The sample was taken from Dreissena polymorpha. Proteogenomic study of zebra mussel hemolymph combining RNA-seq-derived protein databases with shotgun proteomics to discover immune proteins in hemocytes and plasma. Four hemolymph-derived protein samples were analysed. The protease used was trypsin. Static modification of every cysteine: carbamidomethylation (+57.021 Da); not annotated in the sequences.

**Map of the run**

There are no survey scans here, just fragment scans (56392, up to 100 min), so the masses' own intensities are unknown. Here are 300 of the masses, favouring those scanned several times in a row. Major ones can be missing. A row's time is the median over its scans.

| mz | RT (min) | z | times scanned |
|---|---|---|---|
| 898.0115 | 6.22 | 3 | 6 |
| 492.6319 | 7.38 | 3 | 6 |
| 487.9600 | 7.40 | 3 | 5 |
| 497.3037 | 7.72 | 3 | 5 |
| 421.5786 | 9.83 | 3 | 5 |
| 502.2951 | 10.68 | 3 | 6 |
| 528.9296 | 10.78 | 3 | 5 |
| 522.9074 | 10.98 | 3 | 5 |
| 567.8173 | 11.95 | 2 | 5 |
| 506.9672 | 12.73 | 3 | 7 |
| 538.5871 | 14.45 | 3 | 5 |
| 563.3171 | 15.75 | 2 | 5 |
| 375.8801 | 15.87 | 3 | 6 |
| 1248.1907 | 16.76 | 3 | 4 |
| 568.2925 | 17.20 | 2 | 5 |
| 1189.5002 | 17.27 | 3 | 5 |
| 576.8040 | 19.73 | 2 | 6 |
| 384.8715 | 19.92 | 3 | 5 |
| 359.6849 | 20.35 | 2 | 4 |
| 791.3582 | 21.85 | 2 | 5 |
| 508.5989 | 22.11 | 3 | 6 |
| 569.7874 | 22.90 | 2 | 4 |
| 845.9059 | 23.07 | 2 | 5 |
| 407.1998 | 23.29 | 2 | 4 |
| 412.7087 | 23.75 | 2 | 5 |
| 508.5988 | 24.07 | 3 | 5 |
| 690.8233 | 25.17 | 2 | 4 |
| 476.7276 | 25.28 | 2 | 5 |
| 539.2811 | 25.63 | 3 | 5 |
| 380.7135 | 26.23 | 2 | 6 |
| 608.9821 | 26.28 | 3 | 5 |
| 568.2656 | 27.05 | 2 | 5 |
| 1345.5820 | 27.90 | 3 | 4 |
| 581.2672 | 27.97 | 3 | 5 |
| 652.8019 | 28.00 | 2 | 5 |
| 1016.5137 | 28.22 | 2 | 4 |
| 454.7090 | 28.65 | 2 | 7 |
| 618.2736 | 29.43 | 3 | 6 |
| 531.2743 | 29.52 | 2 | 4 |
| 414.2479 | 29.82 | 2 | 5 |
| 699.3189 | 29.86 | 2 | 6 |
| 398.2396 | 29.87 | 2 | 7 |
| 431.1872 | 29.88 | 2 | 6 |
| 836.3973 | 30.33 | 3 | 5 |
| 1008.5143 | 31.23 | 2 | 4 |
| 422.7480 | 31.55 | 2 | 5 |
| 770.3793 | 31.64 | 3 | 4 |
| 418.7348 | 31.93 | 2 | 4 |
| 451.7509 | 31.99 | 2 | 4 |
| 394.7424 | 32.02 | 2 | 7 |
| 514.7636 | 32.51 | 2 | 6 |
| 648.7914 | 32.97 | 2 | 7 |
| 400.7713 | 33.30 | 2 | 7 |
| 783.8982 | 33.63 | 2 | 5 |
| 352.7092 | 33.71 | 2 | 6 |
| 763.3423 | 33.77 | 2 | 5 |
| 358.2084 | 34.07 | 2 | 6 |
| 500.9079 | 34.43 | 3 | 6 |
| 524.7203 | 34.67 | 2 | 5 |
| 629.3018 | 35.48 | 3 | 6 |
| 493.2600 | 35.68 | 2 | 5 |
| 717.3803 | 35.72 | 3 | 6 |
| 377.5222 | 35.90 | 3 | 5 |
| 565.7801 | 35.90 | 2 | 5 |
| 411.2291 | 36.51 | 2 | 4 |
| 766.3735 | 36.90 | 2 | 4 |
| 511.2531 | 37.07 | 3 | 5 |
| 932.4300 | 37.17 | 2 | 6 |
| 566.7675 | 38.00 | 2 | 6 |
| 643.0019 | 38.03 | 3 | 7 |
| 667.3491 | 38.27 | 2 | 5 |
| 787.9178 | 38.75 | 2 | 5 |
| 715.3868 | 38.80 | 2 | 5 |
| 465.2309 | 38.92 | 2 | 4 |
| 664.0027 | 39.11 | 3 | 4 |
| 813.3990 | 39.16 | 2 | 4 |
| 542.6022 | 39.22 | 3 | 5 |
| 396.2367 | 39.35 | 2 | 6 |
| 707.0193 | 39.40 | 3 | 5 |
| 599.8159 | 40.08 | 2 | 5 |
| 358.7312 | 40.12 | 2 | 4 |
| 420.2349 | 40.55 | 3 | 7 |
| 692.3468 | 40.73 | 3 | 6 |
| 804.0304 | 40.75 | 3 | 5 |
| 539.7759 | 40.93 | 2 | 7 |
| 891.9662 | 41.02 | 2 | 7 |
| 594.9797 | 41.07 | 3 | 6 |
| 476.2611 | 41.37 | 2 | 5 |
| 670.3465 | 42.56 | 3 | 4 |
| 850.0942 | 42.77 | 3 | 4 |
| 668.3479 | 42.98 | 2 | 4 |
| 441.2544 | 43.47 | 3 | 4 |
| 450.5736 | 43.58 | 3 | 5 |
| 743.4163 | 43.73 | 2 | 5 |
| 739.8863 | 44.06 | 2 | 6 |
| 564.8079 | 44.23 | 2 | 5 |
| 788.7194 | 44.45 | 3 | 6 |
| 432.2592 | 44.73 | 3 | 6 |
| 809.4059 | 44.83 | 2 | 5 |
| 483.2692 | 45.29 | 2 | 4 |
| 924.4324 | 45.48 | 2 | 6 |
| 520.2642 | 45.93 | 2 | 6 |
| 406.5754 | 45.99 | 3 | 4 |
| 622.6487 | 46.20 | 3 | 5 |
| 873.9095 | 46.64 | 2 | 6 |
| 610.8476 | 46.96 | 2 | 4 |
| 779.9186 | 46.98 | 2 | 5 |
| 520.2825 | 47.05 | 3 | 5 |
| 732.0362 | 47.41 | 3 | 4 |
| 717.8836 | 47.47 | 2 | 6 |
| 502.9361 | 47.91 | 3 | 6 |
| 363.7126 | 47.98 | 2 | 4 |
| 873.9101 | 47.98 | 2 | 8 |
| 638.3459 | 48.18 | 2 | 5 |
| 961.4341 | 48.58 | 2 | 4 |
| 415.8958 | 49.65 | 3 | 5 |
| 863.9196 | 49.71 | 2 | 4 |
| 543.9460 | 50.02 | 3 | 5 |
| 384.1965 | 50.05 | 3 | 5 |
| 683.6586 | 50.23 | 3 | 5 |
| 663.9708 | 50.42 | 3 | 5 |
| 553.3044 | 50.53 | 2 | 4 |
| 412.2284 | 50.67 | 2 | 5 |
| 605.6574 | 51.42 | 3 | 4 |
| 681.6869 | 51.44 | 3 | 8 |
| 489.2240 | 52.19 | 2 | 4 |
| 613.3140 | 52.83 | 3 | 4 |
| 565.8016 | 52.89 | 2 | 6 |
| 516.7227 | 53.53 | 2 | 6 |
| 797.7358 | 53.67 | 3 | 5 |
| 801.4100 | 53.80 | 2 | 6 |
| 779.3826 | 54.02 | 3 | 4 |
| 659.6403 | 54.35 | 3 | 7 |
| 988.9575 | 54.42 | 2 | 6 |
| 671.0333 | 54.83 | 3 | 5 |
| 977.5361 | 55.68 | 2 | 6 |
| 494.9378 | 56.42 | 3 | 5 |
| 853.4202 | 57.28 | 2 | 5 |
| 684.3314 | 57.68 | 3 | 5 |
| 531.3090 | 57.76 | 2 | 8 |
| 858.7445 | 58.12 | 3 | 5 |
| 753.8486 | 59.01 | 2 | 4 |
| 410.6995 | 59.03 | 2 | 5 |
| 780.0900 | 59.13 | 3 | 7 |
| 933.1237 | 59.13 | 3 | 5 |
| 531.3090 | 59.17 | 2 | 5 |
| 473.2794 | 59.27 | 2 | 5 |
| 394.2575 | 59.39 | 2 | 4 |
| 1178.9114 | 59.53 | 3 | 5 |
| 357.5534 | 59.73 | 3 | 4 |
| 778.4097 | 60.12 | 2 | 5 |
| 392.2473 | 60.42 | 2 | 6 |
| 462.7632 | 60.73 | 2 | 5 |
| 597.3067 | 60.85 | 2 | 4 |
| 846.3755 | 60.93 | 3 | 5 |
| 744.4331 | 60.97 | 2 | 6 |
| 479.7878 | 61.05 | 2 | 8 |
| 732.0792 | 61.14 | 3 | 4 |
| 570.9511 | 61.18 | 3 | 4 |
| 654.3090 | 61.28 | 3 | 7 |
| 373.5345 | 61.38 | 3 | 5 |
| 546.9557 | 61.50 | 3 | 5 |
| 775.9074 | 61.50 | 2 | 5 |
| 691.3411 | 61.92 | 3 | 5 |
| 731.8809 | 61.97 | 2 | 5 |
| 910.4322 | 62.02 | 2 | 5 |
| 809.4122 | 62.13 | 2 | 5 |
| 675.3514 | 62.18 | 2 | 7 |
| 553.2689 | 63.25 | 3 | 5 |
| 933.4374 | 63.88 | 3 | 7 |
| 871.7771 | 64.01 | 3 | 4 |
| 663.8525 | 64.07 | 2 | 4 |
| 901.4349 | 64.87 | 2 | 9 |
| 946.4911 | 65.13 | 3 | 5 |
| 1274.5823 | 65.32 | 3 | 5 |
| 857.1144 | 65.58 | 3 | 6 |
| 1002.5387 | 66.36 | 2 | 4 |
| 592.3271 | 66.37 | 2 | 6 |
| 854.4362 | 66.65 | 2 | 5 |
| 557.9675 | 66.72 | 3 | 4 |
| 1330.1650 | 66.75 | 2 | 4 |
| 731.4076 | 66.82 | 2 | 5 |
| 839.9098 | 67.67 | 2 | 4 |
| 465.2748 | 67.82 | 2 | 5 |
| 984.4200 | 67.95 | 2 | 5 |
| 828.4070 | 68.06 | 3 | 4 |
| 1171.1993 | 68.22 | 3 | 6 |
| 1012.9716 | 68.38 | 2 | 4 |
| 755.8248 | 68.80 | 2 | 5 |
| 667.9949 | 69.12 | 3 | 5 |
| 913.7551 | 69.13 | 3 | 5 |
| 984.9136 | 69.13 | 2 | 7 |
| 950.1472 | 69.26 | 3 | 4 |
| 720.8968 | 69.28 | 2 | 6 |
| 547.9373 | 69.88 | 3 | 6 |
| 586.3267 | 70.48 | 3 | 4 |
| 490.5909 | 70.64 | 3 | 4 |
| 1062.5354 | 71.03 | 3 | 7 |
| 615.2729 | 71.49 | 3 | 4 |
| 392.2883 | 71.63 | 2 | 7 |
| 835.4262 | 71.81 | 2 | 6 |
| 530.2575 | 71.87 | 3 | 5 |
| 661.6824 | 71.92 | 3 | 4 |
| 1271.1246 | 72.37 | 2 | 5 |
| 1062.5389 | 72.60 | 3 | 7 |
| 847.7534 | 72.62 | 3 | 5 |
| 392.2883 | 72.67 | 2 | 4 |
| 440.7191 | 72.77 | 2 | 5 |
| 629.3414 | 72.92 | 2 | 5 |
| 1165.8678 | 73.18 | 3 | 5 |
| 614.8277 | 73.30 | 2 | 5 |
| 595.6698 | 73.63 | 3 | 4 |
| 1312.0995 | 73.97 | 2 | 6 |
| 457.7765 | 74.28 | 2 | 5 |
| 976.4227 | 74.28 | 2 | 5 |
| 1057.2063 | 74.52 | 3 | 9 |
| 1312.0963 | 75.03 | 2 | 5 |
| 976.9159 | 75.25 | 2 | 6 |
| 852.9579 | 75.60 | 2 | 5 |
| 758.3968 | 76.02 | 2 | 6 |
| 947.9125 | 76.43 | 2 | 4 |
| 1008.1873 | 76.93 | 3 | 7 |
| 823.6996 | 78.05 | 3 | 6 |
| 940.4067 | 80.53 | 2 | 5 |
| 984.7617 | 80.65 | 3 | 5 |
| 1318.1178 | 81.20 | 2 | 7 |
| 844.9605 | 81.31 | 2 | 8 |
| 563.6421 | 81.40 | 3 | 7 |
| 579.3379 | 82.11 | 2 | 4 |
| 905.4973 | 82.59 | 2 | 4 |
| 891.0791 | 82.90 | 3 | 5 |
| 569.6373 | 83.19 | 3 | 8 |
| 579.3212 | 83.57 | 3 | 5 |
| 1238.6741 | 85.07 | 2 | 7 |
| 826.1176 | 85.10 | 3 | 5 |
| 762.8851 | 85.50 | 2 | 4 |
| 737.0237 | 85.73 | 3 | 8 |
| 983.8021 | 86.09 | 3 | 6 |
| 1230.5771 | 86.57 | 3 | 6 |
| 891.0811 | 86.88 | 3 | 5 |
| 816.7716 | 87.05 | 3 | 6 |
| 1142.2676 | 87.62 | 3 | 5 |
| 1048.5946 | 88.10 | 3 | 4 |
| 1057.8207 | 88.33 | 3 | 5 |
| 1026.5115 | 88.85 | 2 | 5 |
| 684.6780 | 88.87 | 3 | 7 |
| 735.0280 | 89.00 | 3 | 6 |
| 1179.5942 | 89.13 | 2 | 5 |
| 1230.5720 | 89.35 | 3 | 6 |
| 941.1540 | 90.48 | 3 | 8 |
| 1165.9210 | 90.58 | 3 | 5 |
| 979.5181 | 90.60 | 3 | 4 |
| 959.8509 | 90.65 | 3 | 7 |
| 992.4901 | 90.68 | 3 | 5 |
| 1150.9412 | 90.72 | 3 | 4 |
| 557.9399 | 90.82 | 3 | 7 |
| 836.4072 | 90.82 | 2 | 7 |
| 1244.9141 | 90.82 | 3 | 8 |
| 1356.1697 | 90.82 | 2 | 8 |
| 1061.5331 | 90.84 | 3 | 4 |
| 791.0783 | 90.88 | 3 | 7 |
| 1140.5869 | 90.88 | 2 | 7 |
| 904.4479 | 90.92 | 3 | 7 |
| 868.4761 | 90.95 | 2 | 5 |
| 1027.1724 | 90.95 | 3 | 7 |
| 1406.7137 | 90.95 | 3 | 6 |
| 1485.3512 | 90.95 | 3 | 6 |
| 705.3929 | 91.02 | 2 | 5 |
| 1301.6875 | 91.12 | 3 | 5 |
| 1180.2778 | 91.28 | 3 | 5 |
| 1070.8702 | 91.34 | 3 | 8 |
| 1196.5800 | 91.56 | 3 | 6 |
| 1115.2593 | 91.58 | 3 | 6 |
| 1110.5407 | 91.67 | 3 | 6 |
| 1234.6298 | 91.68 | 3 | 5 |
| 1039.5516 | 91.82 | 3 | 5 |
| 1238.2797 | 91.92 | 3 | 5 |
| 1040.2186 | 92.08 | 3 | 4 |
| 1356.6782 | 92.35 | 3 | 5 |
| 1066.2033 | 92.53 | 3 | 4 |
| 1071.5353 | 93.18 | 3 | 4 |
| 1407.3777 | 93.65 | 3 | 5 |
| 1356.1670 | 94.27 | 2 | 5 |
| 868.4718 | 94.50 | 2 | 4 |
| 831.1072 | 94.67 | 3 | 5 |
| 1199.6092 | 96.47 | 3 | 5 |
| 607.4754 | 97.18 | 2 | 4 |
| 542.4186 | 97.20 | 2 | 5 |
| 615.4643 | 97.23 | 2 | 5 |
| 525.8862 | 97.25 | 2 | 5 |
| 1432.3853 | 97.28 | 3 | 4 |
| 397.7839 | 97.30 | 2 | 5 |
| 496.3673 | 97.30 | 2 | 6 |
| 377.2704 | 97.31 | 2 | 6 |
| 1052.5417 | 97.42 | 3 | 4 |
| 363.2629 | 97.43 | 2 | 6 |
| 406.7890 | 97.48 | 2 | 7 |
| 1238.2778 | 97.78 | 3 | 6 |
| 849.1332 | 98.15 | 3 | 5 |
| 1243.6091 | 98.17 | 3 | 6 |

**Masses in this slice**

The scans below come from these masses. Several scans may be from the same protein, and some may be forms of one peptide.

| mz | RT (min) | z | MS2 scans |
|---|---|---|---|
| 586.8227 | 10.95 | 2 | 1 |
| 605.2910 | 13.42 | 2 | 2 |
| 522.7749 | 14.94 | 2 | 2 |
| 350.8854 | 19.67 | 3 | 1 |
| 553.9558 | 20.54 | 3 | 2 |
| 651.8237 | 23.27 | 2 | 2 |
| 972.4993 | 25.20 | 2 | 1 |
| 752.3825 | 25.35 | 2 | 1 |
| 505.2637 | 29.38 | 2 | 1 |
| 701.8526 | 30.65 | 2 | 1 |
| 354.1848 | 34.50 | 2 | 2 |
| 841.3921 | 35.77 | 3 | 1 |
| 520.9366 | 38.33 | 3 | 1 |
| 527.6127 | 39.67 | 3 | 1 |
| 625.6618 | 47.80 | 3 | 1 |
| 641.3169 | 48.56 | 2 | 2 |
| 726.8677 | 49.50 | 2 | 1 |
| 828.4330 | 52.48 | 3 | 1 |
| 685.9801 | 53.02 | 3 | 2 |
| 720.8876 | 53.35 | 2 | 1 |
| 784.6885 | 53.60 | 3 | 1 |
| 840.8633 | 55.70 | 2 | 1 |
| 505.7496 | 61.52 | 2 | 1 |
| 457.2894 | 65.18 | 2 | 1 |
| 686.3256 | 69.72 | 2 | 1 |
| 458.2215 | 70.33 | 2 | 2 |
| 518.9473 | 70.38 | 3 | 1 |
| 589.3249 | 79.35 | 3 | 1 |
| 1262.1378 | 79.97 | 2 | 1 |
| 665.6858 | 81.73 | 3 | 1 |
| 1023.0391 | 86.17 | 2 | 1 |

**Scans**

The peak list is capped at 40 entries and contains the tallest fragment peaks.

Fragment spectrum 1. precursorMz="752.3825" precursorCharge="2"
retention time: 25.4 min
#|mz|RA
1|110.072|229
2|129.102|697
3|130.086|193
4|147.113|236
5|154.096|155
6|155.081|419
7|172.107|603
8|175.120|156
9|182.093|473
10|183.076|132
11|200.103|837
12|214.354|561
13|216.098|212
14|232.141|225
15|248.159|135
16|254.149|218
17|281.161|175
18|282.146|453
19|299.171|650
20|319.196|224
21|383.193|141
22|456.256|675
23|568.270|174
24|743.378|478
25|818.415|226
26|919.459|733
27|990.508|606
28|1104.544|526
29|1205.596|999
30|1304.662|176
Labelled peaks: imm(H) = 110.072, y1-H2O = 129.102, y1-NH3 = 130.086, y1 = 147.113, a2 = 172.107, b2-H2O = 182.093, b2-NH3 = 183.076, b2 = 200.103, int. TN = 216.098, y2 = 248.159, b3-H2O = 281.161, b3-NH3 = 282.146, b3 = 299.171, y3 = 319.196, b4-NH3 = 383.193, y4 = 456.256, b6-NH3 = 568.270, precursor-H2O 2+ = 743.378, y7 = 818.415, y8 = 919.459, y9 = 990.508, y10 = 1104.544, y11 = 1205.596, y12 = 1304.662
Possible sequences:
1. QAVTNATNTFHATK (0.99)
Source protein: Uncharacterized protein (DPMN_167084, A0A9D4EY43)

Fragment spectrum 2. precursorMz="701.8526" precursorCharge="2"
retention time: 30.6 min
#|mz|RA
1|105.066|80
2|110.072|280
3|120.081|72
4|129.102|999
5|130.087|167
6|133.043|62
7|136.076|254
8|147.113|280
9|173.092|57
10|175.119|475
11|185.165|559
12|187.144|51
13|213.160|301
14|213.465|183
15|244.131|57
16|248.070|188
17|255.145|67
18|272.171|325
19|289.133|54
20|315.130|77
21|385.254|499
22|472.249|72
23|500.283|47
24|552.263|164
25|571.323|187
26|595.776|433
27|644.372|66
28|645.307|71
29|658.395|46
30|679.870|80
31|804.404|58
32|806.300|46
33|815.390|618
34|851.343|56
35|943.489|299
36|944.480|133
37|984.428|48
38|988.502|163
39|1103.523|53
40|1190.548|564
Labelled peaks: imm(C(cam)) = 133.043, y1 = 175.119, a2 = 185.165, b2 = 213.160, int. KD = 244.131, int. SC = 248.070, y2-NH3 = 255.145, y2 = 272.171, int. CK = 289.133, y3 = 385.254, y8 2+ = 472.249, y4 = 500.283, y9 2+ = 552.263, y5 = 571.323, y10 2+ = 595.776, y11 2+ = 645.307, y7 = 815.390, y8 = 943.489, y9 = 1103.523, y10 = 1190.548
Possible sequences:
1. LVSCKDEADIPR (0.99)
Source protein: STING ligand-binding domain-containing protein (DPMN_132243, A0A9D4FTH1)

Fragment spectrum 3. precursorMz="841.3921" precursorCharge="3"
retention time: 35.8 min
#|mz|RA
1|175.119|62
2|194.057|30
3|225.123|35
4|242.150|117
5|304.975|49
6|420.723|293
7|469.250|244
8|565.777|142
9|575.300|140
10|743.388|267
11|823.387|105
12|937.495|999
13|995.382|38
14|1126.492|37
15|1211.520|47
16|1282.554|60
Labelled peaks: y1 = 175.119, b2-NH3 = 225.123, b2 = 242.150, y8 2+ = 420.723, y9 2+ = 469.250, y5 = 575.300, y7 = 743.388, y9 = 937.495, b12 = 1211.520, b13 = 1282.554
Possible sequences:
1. LQQMAGHSDDAGASSQPPPAPMATR as its M+1 isotope (0.90)
Source protein: SAP domain-containing protein (DPMN_095967, A0A9D4L8W3)

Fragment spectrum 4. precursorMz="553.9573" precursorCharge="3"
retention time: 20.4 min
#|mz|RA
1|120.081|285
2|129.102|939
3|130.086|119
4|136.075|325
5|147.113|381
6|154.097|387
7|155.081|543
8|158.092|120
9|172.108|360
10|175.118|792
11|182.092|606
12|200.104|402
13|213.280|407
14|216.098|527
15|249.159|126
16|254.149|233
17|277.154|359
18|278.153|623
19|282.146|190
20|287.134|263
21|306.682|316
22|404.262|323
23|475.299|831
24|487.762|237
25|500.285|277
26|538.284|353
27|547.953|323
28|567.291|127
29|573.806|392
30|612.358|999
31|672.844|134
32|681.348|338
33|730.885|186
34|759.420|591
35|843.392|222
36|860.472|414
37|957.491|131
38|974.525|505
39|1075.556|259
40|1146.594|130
Compared with scan 1, this peptide measures about 156.10 Da heavier. The peaks in common include that scan's b2. Shifted by that mass: scan 1's y2 to 404.262 (y3 here), y3 to 475.299 (y4 here), y4 to 612.358 (y5 here), y7 to 974.525 (y8 here), y8 to 1075.556 (y9 here).
Labelled peaks: imm(F) = 120.081, y1-NH3 = 158.092, a2 = 172.108, y1 = 175.118, b2-H2O = 182.092, b2 = 200.104, int. TN = 216.098, b3-NH3 = 282.146, int. TNA = 287.134, y5 2+ = 306.682, y3 = 404.262, y4 = 475.299, y8 2+ = 487.762, y9 2+ = 538.284, precursor-H2O 3+ = 547.953, b6-H2O = 567.291, y10 2+ = 573.806, y5 = 612.358, y12-NH3 2+ = 672.844, y12 2+ = 681.348, y13 2+ = 730.885, y6 = 759.420, y7 = 860.472, y8-NH3 = 957.491, y8 = 974.525, y9 = 1075.556, y10 = 1146.594
Possible sequences:
1. QAVTNATNTFHATKR (0.99)
Source protein: Uncharacterized protein (DPMN_167084, A0A9D4EY43)

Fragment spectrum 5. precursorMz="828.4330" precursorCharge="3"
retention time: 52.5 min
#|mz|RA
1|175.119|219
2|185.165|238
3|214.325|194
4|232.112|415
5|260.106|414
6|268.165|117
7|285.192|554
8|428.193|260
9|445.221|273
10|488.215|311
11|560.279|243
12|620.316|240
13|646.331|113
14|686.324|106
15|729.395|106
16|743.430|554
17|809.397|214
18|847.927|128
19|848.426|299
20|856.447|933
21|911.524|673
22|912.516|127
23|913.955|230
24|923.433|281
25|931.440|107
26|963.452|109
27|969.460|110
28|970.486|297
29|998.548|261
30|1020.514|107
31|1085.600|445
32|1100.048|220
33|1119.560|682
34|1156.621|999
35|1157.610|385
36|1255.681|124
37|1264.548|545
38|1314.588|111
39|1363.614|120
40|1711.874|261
Labelled peaks: int. CV-CO = 232.112, int. CV = 260.106, b2-NH3 = 268.165, b2 = 285.192, b3-NH3 = 428.193, b3 = 445.221, int. CVLD = 488.215, y6 = 743.430, y17-NH3 2+ = 847.927, y17 2+ = 856.447, y8 = 911.524, y18 2+ = 913.955, b8 = 970.486, y9 = 998.548, y10 = 1085.600, y21 2+ = 1100.048, y11 = 1156.621, y12 = 1255.681, y17 = 1711.874
Possible sequences:
1. LK(carb)CVLDPTGNSVASSPAPIKEEK (0.90)
Source protein: MSP domain-containing protein (DPMN_178182, A0A9D4IJM6)

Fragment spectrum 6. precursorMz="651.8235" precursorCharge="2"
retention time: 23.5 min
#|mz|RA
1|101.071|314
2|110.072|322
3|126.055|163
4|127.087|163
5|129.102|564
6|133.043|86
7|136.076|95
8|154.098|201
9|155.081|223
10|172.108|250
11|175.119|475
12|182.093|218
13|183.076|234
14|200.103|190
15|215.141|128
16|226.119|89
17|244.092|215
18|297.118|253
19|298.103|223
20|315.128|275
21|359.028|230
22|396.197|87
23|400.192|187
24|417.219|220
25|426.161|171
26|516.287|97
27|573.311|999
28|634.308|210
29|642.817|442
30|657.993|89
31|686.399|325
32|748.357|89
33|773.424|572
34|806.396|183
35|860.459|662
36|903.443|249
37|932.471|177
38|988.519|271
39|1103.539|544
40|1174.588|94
Labelled peaks: a1 = 101.071, a2 = 172.108, y1 = 175.119, b2-H2O = 182.093, b2-NH3 = 183.076, b2 = 200.103, int. DQ = 244.092, b3-H2O = 297.118, b3-NH3 = 298.103, b3 = 315.128, y3-NH3 = 400.192, y3 = 417.219, b4-NH3 = 426.161, y4 = 516.287, y5 = 573.311, precursor-H2O 2+ = 642.817, y6 = 686.399, y7 = 773.424, y8 = 860.459, y9 = 988.519, y10 = 1103.539, y11 = 1174.588
Possible sequences:
1. QADQSSIGVNQR (0.99)
Source protein: C1q domain-containing protein (DPMN_013942, A0A9D4S304)

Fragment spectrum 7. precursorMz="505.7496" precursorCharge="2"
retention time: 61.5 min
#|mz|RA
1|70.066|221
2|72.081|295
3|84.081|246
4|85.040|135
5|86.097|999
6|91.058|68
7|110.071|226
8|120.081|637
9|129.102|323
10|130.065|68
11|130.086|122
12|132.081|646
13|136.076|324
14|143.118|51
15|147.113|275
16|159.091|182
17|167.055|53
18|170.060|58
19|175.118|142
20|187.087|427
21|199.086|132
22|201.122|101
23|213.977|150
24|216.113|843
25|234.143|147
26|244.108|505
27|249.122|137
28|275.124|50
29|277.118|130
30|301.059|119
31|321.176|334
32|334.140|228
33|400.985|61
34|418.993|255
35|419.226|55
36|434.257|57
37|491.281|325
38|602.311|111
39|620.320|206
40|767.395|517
Labelled peaks: imm(K-NH3) = 84.081, imm(L/I) = 86.097, imm(F) = 120.081, y1-H2O = 129.102, y1-NH3 = 130.086, y1 = 147.113, imm(W) = 159.091, int. LS = 201.122, a2 = 216.113, y2 = 234.143, b2 = 244.108, int. FE-CO = 249.122, int. FE = 277.118, y3 = 321.176, int. FEG = 334.140, y4 = 434.257, y5 = 491.281, y6-H2O = 602.311, y6 = 620.320, y7 = 767.395
Possible sequences:
1. GWFEGLSSK (0.99)
Source protein: Protein phosphatase methylesterase 1 (DPMN_116864, A0A9D4KPQ3)

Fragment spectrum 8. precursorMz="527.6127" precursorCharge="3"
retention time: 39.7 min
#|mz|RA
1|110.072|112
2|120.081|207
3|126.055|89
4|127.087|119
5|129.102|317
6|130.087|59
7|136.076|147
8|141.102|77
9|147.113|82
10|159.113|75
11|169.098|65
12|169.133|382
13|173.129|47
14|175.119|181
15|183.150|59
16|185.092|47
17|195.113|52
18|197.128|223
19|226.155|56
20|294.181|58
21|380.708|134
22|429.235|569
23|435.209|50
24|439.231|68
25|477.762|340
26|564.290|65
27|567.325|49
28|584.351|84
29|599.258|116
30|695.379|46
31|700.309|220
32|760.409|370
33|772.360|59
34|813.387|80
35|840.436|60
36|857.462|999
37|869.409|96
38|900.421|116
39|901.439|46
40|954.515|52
Labelled peaks: imm(Y) = 136.076, y1 = 175.119, y3 = 439.231, b5-NH3 = 567.325, b5 = 584.351, y4 = 599.258, y5 = 700.309, y6 = 813.387, y7 = 900.421
Possible sequences:
1. KK(carb)GNLPSITCTYR (0.60)
2. K(carb)KGNLPSITCTYR (0.15)
3. another sequence or form (0.25)
Localization is not certain.
Source protein: Secreted protein (DPMN_123999, A0A9D4GVC5), if the peptide is right

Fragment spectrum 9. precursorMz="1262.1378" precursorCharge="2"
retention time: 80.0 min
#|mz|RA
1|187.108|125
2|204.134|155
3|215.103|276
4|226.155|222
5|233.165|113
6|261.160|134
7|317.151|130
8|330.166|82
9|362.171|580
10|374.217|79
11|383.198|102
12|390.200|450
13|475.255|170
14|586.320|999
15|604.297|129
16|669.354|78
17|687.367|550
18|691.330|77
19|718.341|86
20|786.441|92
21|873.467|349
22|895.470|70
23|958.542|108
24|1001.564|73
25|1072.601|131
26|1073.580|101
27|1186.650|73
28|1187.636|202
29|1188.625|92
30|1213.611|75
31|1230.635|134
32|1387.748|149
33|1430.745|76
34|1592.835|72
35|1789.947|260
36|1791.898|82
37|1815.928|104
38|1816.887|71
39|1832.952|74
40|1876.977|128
Labelled peaks: no assignments
Possible sequences: unknown

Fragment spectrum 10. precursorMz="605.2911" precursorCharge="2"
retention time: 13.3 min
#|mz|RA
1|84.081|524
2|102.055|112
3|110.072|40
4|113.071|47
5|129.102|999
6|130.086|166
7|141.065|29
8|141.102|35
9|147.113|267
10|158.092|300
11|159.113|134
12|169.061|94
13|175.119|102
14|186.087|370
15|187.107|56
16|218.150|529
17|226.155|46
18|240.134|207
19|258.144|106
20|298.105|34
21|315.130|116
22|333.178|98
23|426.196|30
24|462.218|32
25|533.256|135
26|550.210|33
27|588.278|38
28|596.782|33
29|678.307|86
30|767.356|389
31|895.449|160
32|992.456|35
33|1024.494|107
Labelled peaks: imm(K-NH3) = 84.081, imm(E) = 102.055, y1-H2O = 129.102, y1-NH3 = 130.086, y1 = 147.113, a2 = 158.092, b2-NH3 = 169.061, b2 = 186.087, y2 = 218.150, int. EK-H2O = 240.134, int. EK = 258.144, b3-NH3 = 298.105, b3 = 315.130, y3 = 333.178, b4-NH3 = 426.196, y4 = 462.218, y5 = 533.256, b5-H2O = 588.278, precursor-NH3 2+ = 596.782, y7 = 767.356, y8 = 895.449, y9 = 1024.494
Possible sequences:
1. NAEKYAAEDAK (0.99)
Source protein: Uncharacterized protein (DPMN_167084, A0A9D4EY43)

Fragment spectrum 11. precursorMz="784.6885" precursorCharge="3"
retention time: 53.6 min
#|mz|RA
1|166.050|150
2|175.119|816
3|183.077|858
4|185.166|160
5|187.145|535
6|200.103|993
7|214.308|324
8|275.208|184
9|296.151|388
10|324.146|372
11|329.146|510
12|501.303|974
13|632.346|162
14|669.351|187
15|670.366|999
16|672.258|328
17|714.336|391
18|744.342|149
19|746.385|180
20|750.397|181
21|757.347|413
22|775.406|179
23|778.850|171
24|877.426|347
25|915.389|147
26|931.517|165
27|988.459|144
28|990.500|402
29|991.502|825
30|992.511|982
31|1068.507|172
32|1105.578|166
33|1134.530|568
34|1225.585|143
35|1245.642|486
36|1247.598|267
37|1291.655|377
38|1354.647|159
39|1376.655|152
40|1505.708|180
Labelled peaks: b2-NH3 = 183.077, b2 = 200.103, y2 = 275.208, b3 = 329.146, y4 = 501.303, y5 = 632.346, y12-H2O 2+ = 744.342, y6 = 746.385, y7 = 877.426, y8-NH3 = 988.459, y9 = 1134.530, y11 = 1376.655, y12 = 1505.708
Possible sequences:
1. AQEVGMTEEEIEQMNMPEKK as its M+1 isotope (0.99)
Source protein: SAP domain-containing protein (DPMN_095967, A0A9D4L8W3)

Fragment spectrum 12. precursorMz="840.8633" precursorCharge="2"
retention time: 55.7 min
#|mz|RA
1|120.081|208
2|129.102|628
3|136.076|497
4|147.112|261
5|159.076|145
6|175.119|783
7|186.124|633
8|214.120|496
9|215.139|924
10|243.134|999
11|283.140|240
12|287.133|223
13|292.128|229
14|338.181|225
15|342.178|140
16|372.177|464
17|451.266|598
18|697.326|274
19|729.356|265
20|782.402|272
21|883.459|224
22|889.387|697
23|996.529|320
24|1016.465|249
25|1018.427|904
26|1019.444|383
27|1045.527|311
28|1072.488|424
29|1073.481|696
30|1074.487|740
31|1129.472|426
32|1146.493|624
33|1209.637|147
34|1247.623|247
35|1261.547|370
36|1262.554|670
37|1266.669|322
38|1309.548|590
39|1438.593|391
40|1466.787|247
Labelled peaks: imm(Y) = 136.076, y1 = 175.119, a2 = 215.139, b2 = 243.134, int. YQ = 292.128, y2 = 338.181, b3 = 372.177, y3 = 451.266, y5 = 729.356, y6 = 889.387, y7 = 1018.427, y8-NH3 = 1129.472, y8 = 1146.493, y9 = 1309.548, y10 = 1438.593
Possible sequences:
1. LEEYQECYDLYR (0.99)
Source protein: Signal recognition particle subunit SRP72 (DPMN_163156, A0A9D4IUX8)

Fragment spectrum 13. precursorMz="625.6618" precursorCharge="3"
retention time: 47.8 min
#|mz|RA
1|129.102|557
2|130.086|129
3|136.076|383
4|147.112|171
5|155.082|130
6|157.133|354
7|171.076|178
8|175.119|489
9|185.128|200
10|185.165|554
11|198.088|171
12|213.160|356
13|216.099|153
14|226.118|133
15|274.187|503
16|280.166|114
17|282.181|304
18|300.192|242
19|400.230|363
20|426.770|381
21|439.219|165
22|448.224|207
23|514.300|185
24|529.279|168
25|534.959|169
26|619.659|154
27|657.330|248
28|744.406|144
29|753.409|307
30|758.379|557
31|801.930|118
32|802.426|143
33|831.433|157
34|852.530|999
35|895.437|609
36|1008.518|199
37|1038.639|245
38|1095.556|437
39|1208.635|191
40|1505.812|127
Labelled peaks: int. GP = 155.082, y1 = 175.119, b2-H2O = 198.088, b2 = 216.099, int. PQ = 226.118, y3 = 400.230, y7-H2O 2+ = 439.219, y7 2+ = 448.224, y4 = 529.279, y14 3+ = 534.959, precursor-H2O 3+ = 619.659, y5 = 657.330, y13-H2O 2+ = 744.406, y13 2+ = 753.409, y6 = 758.379, y14 2+ = 801.930, y14 2+ iso1 = 802.426, y7 = 895.437, y8 = 1008.518, y9 = 1095.556, y10 = 1208.635, y13 = 1505.812
Possible sequences:
1. QSGPPSLLSIHTQEPQR (0.99)
Source protein: SAP domain-containing protein (DPMN_095967, A0A9D4L8W3)

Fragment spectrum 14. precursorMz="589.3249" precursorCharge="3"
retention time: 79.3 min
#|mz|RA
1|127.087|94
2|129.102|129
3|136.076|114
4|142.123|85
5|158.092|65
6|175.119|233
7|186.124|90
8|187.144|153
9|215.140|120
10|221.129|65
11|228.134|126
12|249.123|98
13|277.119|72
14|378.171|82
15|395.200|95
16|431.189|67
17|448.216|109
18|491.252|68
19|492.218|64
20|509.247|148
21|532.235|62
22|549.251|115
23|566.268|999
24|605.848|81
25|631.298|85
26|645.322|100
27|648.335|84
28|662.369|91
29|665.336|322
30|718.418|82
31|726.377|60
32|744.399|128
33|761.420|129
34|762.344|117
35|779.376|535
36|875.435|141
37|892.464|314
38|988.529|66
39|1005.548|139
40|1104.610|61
Labelled peaks: no assignments
Possible sequences: none found

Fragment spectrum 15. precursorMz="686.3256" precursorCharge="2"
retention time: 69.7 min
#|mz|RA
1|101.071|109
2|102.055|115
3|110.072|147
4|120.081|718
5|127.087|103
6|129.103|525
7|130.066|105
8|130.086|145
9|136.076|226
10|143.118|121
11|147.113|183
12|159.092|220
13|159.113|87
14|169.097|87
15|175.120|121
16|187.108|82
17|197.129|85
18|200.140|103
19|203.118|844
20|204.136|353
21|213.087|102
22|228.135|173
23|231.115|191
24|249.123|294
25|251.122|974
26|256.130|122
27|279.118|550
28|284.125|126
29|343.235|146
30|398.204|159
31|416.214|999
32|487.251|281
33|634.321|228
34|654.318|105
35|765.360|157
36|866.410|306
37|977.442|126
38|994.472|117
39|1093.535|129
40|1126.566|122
Labelled peaks: imm(Q) = 101.071, imm(F) = 120.081, y1-H2O = 129.103, y1-NH3 = 130.086, y1 = 147.113, int. AP = 169.097, y2-NH3 = 187.108, int. VQ-CO = 200.140, y2 = 204.136, int. PD = 213.087, int. VQ = 228.135, int. MV = 231.115, a2 = 251.122, b2 = 279.118, int. APD = 284.125, y4-H2O = 398.204, y4 = 416.214, y5 = 487.251, y6 = 634.321, y7 = 765.360, y8 = 866.410, y9-NH3 = 977.442, y9 = 994.472, y10 = 1093.535
Possible sequences:
1. FMVQTMFAPDGK (0.99)
Source protein: MSP domain-containing protein (DPMN_178182, A0A9D4IJM6)

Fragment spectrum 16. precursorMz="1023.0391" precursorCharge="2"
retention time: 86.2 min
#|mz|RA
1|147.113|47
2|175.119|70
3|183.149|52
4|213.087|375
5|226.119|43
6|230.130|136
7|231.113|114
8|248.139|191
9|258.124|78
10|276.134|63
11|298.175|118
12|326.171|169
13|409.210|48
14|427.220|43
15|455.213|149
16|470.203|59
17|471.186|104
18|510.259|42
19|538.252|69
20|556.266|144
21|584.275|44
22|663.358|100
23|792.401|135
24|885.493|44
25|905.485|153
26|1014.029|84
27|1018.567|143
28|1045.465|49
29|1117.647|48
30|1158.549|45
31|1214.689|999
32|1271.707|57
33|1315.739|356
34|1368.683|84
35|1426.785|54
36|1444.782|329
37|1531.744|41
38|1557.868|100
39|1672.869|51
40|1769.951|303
Labelled peaks: y1 = 175.119, int. PD = 213.087, a2 = 248.139, b2-H2O = 258.124, b2 = 276.134, int. TPV = 298.175, int. PDI = 326.171, int. ETPV = 427.220, int. PDIE = 455.213, b4-H2O = 470.203, b4-NH3 = 471.186, int. PDIET = 556.266, b5-NH3 = 584.275, y6 = 663.358, y7 = 792.401, y8 = 905.485, precursor-H2O 2+ = 1014.029, y9 = 1018.567, y10 = 1117.647, y11 = 1214.689, y12 = 1315.739, y13-H2O = 1426.785, y13 = 1444.782, y14 = 1557.868, y16 = 1769.951
Possible sequences:
1. QFPDIETPVLIEAAQFAR (0.99)
Source protein: Signal recognition particle subunit SRP72 (DPMN_163156, A0A9D4IUX8)

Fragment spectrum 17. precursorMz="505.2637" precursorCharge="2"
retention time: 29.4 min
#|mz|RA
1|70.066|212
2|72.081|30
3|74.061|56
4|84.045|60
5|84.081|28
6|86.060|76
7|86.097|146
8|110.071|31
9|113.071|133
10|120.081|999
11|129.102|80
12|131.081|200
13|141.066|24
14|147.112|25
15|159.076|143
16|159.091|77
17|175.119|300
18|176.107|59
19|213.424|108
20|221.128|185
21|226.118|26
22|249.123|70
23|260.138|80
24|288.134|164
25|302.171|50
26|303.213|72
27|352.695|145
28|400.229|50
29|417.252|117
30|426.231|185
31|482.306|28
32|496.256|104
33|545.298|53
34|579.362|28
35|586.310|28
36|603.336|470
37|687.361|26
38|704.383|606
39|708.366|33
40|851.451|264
Labelled peaks: imm(T) = 74.061, imm(K-NH3) = 84.081, imm(F) = 120.081, a2 = 131.081, b2-H2O = 141.066, b2 = 159.076, imm(W) = 159.091, y1 = 175.119, int. TF-CO = 221.128, int. TF = 249.123, b3-H2O = 288.134, y4 2+ = 302.171, y2 = 303.213, y5 2+ = 352.695, y3-NH3 = 400.229, y3 = 417.252, y6 2+ = 426.231, precursor-H2O 2+ = 496.256, y4-NH3 = 586.310, y4 = 603.336, y5-NH3 = 687.361, y5 = 704.383, y6 = 851.451
Possible sequences:
1. GTFTWNKR (0.99)
Source protein: Secreted protein (DPMN_123999, A0A9D4GVC5)

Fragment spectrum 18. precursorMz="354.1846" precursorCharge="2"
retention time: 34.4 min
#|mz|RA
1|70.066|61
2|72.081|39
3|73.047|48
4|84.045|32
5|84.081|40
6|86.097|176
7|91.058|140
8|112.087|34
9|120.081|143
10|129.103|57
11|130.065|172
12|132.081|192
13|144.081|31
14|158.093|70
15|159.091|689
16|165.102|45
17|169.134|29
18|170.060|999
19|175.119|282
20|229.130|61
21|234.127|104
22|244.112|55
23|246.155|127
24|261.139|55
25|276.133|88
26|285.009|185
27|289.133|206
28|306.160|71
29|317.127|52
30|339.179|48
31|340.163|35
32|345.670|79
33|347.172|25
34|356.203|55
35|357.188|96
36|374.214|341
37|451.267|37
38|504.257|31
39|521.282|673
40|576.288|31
Labelled peaks: no assignments
Possible sequences: unknown

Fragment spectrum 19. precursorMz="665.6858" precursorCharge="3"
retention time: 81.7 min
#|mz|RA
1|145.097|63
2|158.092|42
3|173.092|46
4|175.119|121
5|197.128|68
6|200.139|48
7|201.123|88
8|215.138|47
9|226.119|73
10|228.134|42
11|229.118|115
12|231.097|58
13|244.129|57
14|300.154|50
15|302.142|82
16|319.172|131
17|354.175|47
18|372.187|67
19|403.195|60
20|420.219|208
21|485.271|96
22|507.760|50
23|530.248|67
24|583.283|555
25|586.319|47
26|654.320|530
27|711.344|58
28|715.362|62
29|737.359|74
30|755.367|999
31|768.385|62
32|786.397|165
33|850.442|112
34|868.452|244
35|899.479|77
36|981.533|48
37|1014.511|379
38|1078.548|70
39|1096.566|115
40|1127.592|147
Labelled peaks: int. TA-CO = 145.097, y1-NH3 = 158.092, int. TA = 173.092, y1 = 175.119, int. LT-H2O = 197.128, int. ID-CO = 201.123, int. LT = 215.138, b2-H2O = 226.119, int. ID = 229.118, int. TE = 231.097, b2 = 244.129, int. AID = 300.154, y3-NH3 = 302.142, y3 = 319.172, b3-H2O = 354.175, b3 = 372.187, y4-NH3 = 403.195, y4 = 420.219, b4 = 485.271, b9 2+ = 507.760, y5 = 583.283, b5 = 586.319, y6 = 654.320, b6 = 715.362, y7-H2O = 737.359, y7 = 755.367, b7-H2O = 768.385, b7 = 786.397, y8-H2O = 850.442, y8 = 868.452, b8 = 899.479, y9 = 981.533, b9 = 1014.511, y10-H2O = 1078.548, y10 = 1096.566, b10 = 1127.592
Possible sequences:
1. DKQLTEAIDLLTAYTGSR (0.99)
Source protein: Signal recognition particle subunit SRP72 (DPMN_163156, A0A9D4IUX8)

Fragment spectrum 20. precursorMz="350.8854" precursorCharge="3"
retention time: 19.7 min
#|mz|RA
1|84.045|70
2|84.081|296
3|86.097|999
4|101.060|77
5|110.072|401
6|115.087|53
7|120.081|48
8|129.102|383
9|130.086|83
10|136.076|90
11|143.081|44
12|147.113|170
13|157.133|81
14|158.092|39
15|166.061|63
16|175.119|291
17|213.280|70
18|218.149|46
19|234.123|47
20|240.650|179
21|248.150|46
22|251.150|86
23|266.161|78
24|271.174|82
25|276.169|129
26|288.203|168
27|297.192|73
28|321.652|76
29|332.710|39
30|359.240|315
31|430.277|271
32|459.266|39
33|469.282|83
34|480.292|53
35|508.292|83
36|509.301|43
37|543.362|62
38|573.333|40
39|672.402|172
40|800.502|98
Labelled peaks: imm(E-H2O) = 84.045, imm(K-NH3) = 84.081, imm(L/I) = 86.097, imm(H) = 110.072, int. AA-CO = 115.087, int. AA = 143.081, y1-NH3 = 158.092, y1 = 175.119, b2 = 251.150, int. HK = 266.161, y2-NH3 = 271.174, y2 = 288.203, y3 = 359.240, y4 = 430.277, y8 2+ = 469.282, a4 = 480.292, b4 = 508.292, y5 = 543.362, y6 = 672.402, y7 = 800.502
Possible sequences:
1. IHKEIAALR (0.99)
Source protein: Uncharacterized protein (DPMN_167084, A0A9D4EY43)

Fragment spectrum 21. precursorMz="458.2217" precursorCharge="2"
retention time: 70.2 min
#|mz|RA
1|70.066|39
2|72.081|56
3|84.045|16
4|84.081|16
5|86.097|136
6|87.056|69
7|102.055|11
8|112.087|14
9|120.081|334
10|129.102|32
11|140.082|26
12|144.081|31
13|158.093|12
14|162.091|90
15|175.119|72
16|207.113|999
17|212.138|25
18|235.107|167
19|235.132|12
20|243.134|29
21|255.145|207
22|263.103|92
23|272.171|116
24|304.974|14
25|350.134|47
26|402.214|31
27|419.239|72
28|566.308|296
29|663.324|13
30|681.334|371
Labelled peaks: imm(P) = 70.066, imm(R-NH3) = 112.087, imm(F) = 120.081, y1-NH3 = 158.093, y1 = 175.119, a2 = 207.113, b2 = 235.107, y2-NH3 = 255.145, int. FD = 263.103, y2 = 272.171, b3 = 350.134, y3-NH3 = 402.214, y3 = 419.239, y4 = 566.308, y5-H2O = 663.324, y5 = 681.334
Possible sequences:
1. SFDFFPR (0.99)
Source protein: Apple domain-containing protein (DPMN_077592, A0A9D3YQX1)

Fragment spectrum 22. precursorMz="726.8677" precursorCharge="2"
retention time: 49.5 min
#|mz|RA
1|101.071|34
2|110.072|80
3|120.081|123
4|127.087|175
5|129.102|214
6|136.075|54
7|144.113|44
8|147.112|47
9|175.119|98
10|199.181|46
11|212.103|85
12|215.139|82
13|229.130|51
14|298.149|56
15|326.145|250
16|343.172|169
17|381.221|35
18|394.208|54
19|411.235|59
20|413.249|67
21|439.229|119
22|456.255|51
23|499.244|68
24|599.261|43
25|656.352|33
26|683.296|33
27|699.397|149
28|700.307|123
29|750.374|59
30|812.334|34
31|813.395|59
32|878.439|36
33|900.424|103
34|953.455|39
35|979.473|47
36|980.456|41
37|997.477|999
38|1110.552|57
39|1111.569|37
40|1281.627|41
Labelled peaks: imm(Y) = 136.075, a1 = 144.113, y1 = 175.119, b2-NH3 = 212.103, int. IT = 215.139, b2 = 229.130, b3-NH3 = 326.145, b3 = 343.172, y3 = 439.229, b4 = 456.255, y8 2+ = 499.244, y4 = 599.261, y5 = 700.307, y6 = 813.395, y7 = 900.424, y8-H2O = 979.473, y8-NH3 = 980.456, y8 = 997.477, y9 = 1110.552, y11 = 1281.627
Possible sequences:
1. K(carb)GNLPSITCTYR (0.80)
2. (carb)-KGNLPSITCTYR (0.10)
Localization is not certain.
Source protein: Secreted protein (DPMN_123999, A0A9D4GVC5)

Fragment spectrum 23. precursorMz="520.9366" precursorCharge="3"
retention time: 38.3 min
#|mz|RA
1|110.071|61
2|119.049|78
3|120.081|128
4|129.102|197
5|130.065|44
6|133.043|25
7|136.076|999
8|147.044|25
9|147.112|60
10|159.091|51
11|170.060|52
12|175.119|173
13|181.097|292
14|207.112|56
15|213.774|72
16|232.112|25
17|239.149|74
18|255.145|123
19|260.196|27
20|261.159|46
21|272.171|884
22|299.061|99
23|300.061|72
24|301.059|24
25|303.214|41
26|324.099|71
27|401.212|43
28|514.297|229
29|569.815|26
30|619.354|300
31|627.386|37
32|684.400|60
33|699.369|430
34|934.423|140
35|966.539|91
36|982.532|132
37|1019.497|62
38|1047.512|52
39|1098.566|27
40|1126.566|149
Labelled peaks: imm(C(cam)) = 133.043, imm(Y) = 136.076, y1 = 175.119, y2-NH3 = 255.145, y2 = 272.171, b2 = 324.099, y3 = 401.212, y4 = 514.297, y10 2+ = 569.815, y11 2+ = 619.354, y5 = 627.386, y6 = 684.400, y12 2+ = 699.369, b8 = 934.423, y9 = 982.532, b9 = 1047.512
Possible sequences:
1. YCVRPNSGIIEPR (0.99)
Source protein: MSP domain-containing protein (DPMN_178182, A0A9D4IJM6)

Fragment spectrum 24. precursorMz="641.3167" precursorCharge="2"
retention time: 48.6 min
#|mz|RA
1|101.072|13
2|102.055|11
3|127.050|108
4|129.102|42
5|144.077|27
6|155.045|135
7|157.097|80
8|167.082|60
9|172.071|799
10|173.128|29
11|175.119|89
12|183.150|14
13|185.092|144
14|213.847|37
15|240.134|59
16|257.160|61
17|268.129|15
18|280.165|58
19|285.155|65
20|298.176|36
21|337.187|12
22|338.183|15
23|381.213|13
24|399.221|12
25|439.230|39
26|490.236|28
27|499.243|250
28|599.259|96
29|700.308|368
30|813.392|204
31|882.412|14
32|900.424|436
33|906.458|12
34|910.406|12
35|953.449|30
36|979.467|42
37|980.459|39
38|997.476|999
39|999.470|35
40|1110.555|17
Labelled peaks: a2 = 144.077, b2-NH3 = 155.045, int. PS-CO = 157.097, int. PS-H2O = 167.082, b2 = 172.071, y1 = 175.119, int. PS = 185.092, a3 = 257.160, b3-NH3 = 268.129, int. LPS-H2O = 280.165, b3 = 285.155, int. LPS = 298.176, y2 = 338.183, int. PSIT = 399.221, y3 = 439.230, y8-H2O 2+ = 490.236, y8 2+ = 499.243, y4 = 599.259, y5 = 700.308, y6 = 813.392, y7-H2O = 882.412, y7 = 900.424, y8-H2O = 979.467, y8-NH3 = 980.459, y8 = 997.476, y9 = 1110.555
Possible sequences:
1. GNLPSITCTYR (0.99)
Source protein: Secreted protein (DPMN_123999, A0A9D4GVC5)

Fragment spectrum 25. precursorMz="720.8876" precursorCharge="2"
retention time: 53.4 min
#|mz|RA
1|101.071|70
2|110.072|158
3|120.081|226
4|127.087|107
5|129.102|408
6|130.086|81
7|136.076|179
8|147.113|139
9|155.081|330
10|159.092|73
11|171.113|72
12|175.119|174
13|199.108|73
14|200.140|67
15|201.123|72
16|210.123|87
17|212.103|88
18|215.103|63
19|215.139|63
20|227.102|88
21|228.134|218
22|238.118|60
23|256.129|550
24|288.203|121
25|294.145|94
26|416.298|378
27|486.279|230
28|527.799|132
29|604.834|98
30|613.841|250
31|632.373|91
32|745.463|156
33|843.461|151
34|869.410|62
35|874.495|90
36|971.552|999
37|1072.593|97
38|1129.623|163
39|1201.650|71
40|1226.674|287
Labelled peaks: int. PG-CO = 127.087, y1-H2O = 129.102, y1-NH3 = 130.086, y1 = 147.113, int. PG = 155.081, int. TP-CO = 171.113, int. TP = 199.108, b2 = 215.103, int. LT = 215.139, int. PE = 227.102, int. TPG-H2O = 238.118, int. TPG = 256.129, b3-H2O = 294.145, y3 = 416.298, y8 2+ = 486.279, y9-H2O 2+ = 527.799, y11-H2O 2+ = 604.834, y11 2+ = 613.841, y5 = 632.373, y6 = 745.463, y7 = 874.495, y8 = 971.552, y9 = 1072.593, y10 = 1129.623, y11 = 1226.674
Possible sequences:
1. (ac)-ATPGTPELTDLRK (0.99)
Source protein: SAP domain-containing protein (DPMN_095967, A0A9D4L8W3)

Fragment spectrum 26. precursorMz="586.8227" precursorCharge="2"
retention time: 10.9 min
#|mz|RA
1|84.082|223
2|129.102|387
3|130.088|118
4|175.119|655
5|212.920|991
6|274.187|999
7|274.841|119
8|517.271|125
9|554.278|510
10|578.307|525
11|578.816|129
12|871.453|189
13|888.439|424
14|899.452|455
Labelled peaks: imm(K-NH3) = 84.082, y1 = 175.119, y2 = 274.187, y4 = 517.271, precursor-NH3 2+ = 578.307, y7 = 888.439, b7 = 899.452
Possible sequences:
1. KRLEENEVR (0.99)
Source protein: MSP domain-containing protein (DPMN_178182, A0A9D4IJM6)

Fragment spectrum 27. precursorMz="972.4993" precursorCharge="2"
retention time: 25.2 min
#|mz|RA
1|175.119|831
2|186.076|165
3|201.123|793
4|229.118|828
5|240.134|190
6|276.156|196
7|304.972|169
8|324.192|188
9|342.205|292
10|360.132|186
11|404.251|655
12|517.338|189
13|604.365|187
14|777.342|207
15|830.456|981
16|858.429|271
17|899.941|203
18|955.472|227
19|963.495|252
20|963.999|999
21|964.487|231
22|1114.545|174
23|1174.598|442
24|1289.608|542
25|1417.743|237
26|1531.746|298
Labelled peaks: a2 = 201.123, b2 = 229.118, y2 = 276.156, b3-H2O = 324.192, b3 = 342.205, y3 = 404.251, y4 = 517.338, y5 = 604.365, y7 = 830.456, y15 2+ = 858.429, precursor-H2O 2+ = 963.495, precursor-NH3 2+ = 963.999, b10 = 1114.545, y10 = 1174.598, y11 = 1289.608, y12 = 1417.743, y13 = 1531.746
Possible sequences:
1. EVLANKDNETPESIKEK (0.99)
Source protein: Uncharacterized protein (DPMN_167084, A0A9D4EY43)

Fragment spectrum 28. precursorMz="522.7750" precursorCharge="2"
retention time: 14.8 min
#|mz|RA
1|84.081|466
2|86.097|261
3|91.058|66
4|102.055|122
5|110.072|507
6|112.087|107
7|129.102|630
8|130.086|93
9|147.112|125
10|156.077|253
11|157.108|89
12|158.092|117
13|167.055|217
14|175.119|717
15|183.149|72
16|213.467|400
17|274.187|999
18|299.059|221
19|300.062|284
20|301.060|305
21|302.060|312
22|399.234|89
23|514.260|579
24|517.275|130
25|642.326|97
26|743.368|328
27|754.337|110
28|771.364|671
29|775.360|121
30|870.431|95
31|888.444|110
Compared with scan 26, the neutral mass is about 128.10 Da lighter. The peaks in common include scan 26's y1, y2, y4 and y7. Shifted by that mass: scan 26's b7 to 771.364 (b6 here).
Labelled peaks: imm(L/I) = 86.097, imm(E) = 102.055, imm(R-NH3) = 112.087, y1-H2O = 157.108, y1-NH3 = 158.092, y1 = 175.119, y2 = 274.187, b3 = 399.234, precursor-NH3 2+ = 514.260, y4 = 517.275, b5 = 642.326, a6 = 743.368, b6-NH3 = 754.337, b6 = 771.364, y6 = 775.360, b7 = 870.431, y7 = 888.444
Possible sequences:
1. RLEENEVR (0.99)
Source protein: MSP domain-containing protein (DPMN_178182, A0A9D4IJM6)

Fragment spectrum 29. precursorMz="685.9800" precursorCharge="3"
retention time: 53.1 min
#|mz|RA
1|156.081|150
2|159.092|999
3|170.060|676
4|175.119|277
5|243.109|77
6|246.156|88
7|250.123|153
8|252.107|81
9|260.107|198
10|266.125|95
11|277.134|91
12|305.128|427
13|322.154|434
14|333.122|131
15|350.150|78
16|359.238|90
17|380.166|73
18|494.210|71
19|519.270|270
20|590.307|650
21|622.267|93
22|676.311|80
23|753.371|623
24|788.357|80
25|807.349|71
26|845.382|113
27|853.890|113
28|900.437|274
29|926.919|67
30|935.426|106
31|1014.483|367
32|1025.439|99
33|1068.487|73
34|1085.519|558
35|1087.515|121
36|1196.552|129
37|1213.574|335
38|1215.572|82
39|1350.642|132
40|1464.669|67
Labelled peaks: imm(W) = 159.092, y1 = 175.119, int. NQ = 243.109, y2 = 246.156, int. NH = 252.107, int. HQ = 266.125, a2 = 322.154, b2 = 350.150, y3 = 359.238, int. QNH = 380.166, int. NQNH = 494.210, y4 = 519.270, y5 = 590.307, y6 = 753.371, y13-NH3 2+ = 788.357, y14-NH3 2+ = 845.382, y14 2+ = 853.890, y7 = 900.437, y15-NH3 2+ = 926.919, y15 2+ = 935.426, y8 = 1014.483, y9-NH3 = 1068.487, y9 = 1085.519, y10-NH3 = 1196.552, y10 = 1213.574, y11 = 1350.642, y12 = 1464.669
Possible sequences:
1. WYNQNHQANFYACLAR (0.99)
Source protein: Secreted protein (DPMN_123999, A0A9D4GVC5)

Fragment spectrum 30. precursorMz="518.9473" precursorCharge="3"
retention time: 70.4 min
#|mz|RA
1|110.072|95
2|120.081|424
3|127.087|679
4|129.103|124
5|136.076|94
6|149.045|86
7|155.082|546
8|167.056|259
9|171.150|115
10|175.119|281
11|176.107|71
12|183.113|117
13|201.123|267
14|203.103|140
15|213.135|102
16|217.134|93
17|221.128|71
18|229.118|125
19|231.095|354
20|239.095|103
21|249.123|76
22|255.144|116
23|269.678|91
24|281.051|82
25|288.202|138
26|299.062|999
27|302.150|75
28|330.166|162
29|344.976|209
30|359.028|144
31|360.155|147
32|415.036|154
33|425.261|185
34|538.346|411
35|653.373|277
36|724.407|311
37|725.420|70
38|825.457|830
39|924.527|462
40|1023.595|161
Labelled peaks: imm(H) = 110.072, imm(F) = 120.081, a2 = 127.087, b2 = 155.082, y1 = 175.119, int. VT-H2O = 183.113, int. VT = 201.123, y3 2+ = 213.135, int. FT-CO = 221.128, int. EV = 229.118, int. FT = 249.123, y4 2+ = 269.678, y2 = 288.202, b3 = 302.150, int. TEV = 330.166, y3 = 425.261, y4 = 538.346, y5 = 653.373, y6 = 724.407, y7 = 825.457, y8 = 924.527, y9 = 1023.595
Possible sequences:
1. GPFTEVVTADLHLR (0.99)
Source protein: MSP domain-containing protein (DPMN_178182, A0A9D4IJM6)

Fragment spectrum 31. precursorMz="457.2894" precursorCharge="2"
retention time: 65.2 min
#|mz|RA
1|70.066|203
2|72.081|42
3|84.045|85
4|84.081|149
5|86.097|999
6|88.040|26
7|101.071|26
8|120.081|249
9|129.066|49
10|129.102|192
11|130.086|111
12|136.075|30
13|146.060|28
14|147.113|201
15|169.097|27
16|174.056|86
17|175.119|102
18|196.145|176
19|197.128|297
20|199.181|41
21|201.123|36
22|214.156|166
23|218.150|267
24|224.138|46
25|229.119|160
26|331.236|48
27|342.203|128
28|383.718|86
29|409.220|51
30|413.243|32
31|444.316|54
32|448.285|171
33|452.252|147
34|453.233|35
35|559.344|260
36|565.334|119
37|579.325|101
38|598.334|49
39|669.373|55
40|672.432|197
Labelled peaks: imm(Q-NH3) = 84.045, imm(K-NH3) = 84.081, imm(L/I) = 86.097, imm(D) = 88.040, a1 = 101.071, y1-H2O = 129.102, y1-NH3 = 130.086, y1 = 147.113, y2-NH3 = 201.123, a2 = 214.156, y2 = 218.150, b2-H2O = 224.138, int. ID = 229.119, y3 = 331.236, int. IID = 342.203, int. DLLA = 413.243, y4 = 444.316, precursor-H2O 2+ = 448.285, b4-H2O = 452.252, b4-NH3 = 453.233, y5 = 559.344, b5-H2O = 565.334, y6 = 672.432
Possible sequences:
1. QIIDLLAK (0.99)
Source protein: Uncharacterized protein (DPMN_055453, A0A9D4CRF1)

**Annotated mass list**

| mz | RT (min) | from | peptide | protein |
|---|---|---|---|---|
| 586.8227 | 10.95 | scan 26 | KRLEENEVR | MSP domain-containing protein (A0A9D4IJM6) |
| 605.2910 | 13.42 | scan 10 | NAEKYAAEDAK | Uncharacterized protein (A0A9D4EY43) |
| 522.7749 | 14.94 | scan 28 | RLEENEVR | MSP domain-containing protein (A0A9D4IJM6) |
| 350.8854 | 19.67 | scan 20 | IHKEIAALR | Uncharacterized protein (A0A9D4EY43) |
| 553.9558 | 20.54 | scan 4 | QAVTNATNTFHATKR | Uncharacterized protein (A0A9D4EY43) |
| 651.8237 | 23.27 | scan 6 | QADQSSIGVNQR | C1q domain-containing protein (A0A9D4S304) |
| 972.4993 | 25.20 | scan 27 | EVLANKDNETPESIKEK | Uncharacterized protein (A0A9D4EY43) |
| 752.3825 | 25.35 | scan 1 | QAVTNATNTFHATK | Uncharacterized protein (A0A9D4EY43) |
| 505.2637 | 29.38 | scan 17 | GTFTWNKR | Secreted protein (A0A9D4GVC5) |
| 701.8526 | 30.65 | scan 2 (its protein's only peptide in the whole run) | LVSCKDEADIPR | STING ligand-binding domain-containing protein (A0A9D4FTH1) (rests on one peptide) |
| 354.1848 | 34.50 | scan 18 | unassigned | - |
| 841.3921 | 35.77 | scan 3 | LQQMAGHSDDAGASSQPPPAPMATR as its M+1 isotope | SAP domain-containing protein (A0A9D4L8W3) |
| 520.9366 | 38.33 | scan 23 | YCVRPNSGIIEPR | MSP domain-containing protein (A0A9D4IJM6) |
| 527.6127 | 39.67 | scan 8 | KK(carb)GNLPSITCTYR (uncertain) | Secreted protein (A0A9D4GVC5), if the peptide is right |
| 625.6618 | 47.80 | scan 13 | QSGPPSLLSIHTQEPQR | SAP domain-containing protein (A0A9D4L8W3) |
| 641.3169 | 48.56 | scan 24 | GNLPSITCTYR | Secreted protein (A0A9D4GVC5) |
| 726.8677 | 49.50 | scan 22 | K(carb)GNLPSITCTYR (site uncertain) | Secreted protein (A0A9D4GVC5) |
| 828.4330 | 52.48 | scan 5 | LK(carb)CVLDPTGNSVASSPAPIKEEK | MSP domain-containing protein (A0A9D4IJM6) |
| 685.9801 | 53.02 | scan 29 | WYNQNHQANFYACLAR | Secreted protein (A0A9D4GVC5) |
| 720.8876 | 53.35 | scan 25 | (ac)-ATPGTPELTDLRK | SAP domain-containing protein (A0A9D4L8W3) |
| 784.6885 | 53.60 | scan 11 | AQEVGMTEEEIEQMNMPEKK as its M+1 isotope | SAP domain-containing protein (A0A9D4L8W3) |
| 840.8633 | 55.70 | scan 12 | LEEYQECYDLYR | Signal recognition particle subunit SRP72 (A0A9D4IUX8) |
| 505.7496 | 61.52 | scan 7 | GWFEGLSSK | Protein phosphatase methylesterase 1 (A0A9D4KPQ3) |
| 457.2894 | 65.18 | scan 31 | QIIDLLAK | Uncharacterized protein (A0A9D4CRF1) |
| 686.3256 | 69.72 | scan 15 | FMVQTMFAPDGK | MSP domain-containing protein (A0A9D4IJM6) |
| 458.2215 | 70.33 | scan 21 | SFDFFPR | Apple domain-containing protein (A0A9D3YQX1) |
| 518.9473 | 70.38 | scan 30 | GPFTEVVTADLHLR | MSP domain-containing protein (A0A9D4IJM6) |
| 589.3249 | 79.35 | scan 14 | unassigned | - |
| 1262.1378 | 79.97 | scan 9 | unassigned | - |
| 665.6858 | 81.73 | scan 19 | DKQLTEAIDLLTAYTGSR | Signal recognition particle subunit SRP72 (A0A9D4IUX8) |
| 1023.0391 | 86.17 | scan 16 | QFPDIETPVLIEAAQFAR | Signal recognition particle subunit SRP72 (A0A9D4IUX8) |

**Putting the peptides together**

- Scans 1, 4, 10, 20 and 27: 5 peptides of Uncharacterized protein (DPMN_167084, A0A9D4EY43). These scans cover residues 110-124, 566-576 and 613-638 of its 686 residues.
- Scans 3, 11, 13 and 25: 4 peptides of SAP domain-containing protein (DPMN_095967, A0A9D4L8W3). These scans cover residues 2-14, 72-88, 117-141 and 547-566 of its 1155 residues.
- Scans 5, 15, 23, 26, 28 and 30: 6 peptides of MSP domain-containing protein (DPMN_178182, A0A9D4IJM6). These scans cover residues 20-33, 52-64, 88-99, 120-142 and 201-209 of its 258 residues.
- Scans 12, 16 and 19: 3 peptides of Signal recognition particle subunit SRP72 (DPMN_163156, A0A9D4IUX8). These scans cover residues 120-131 and 331-366 of its 418 residues.
- Scans 17, 22, 24 and 29: 4 peptides of Secreted protein (DPMN_123999, A0A9D4GVC5). These scans cover residues 29-36, 60-71 and 79-94 of its 144 residues. Scan 8 may belong here too.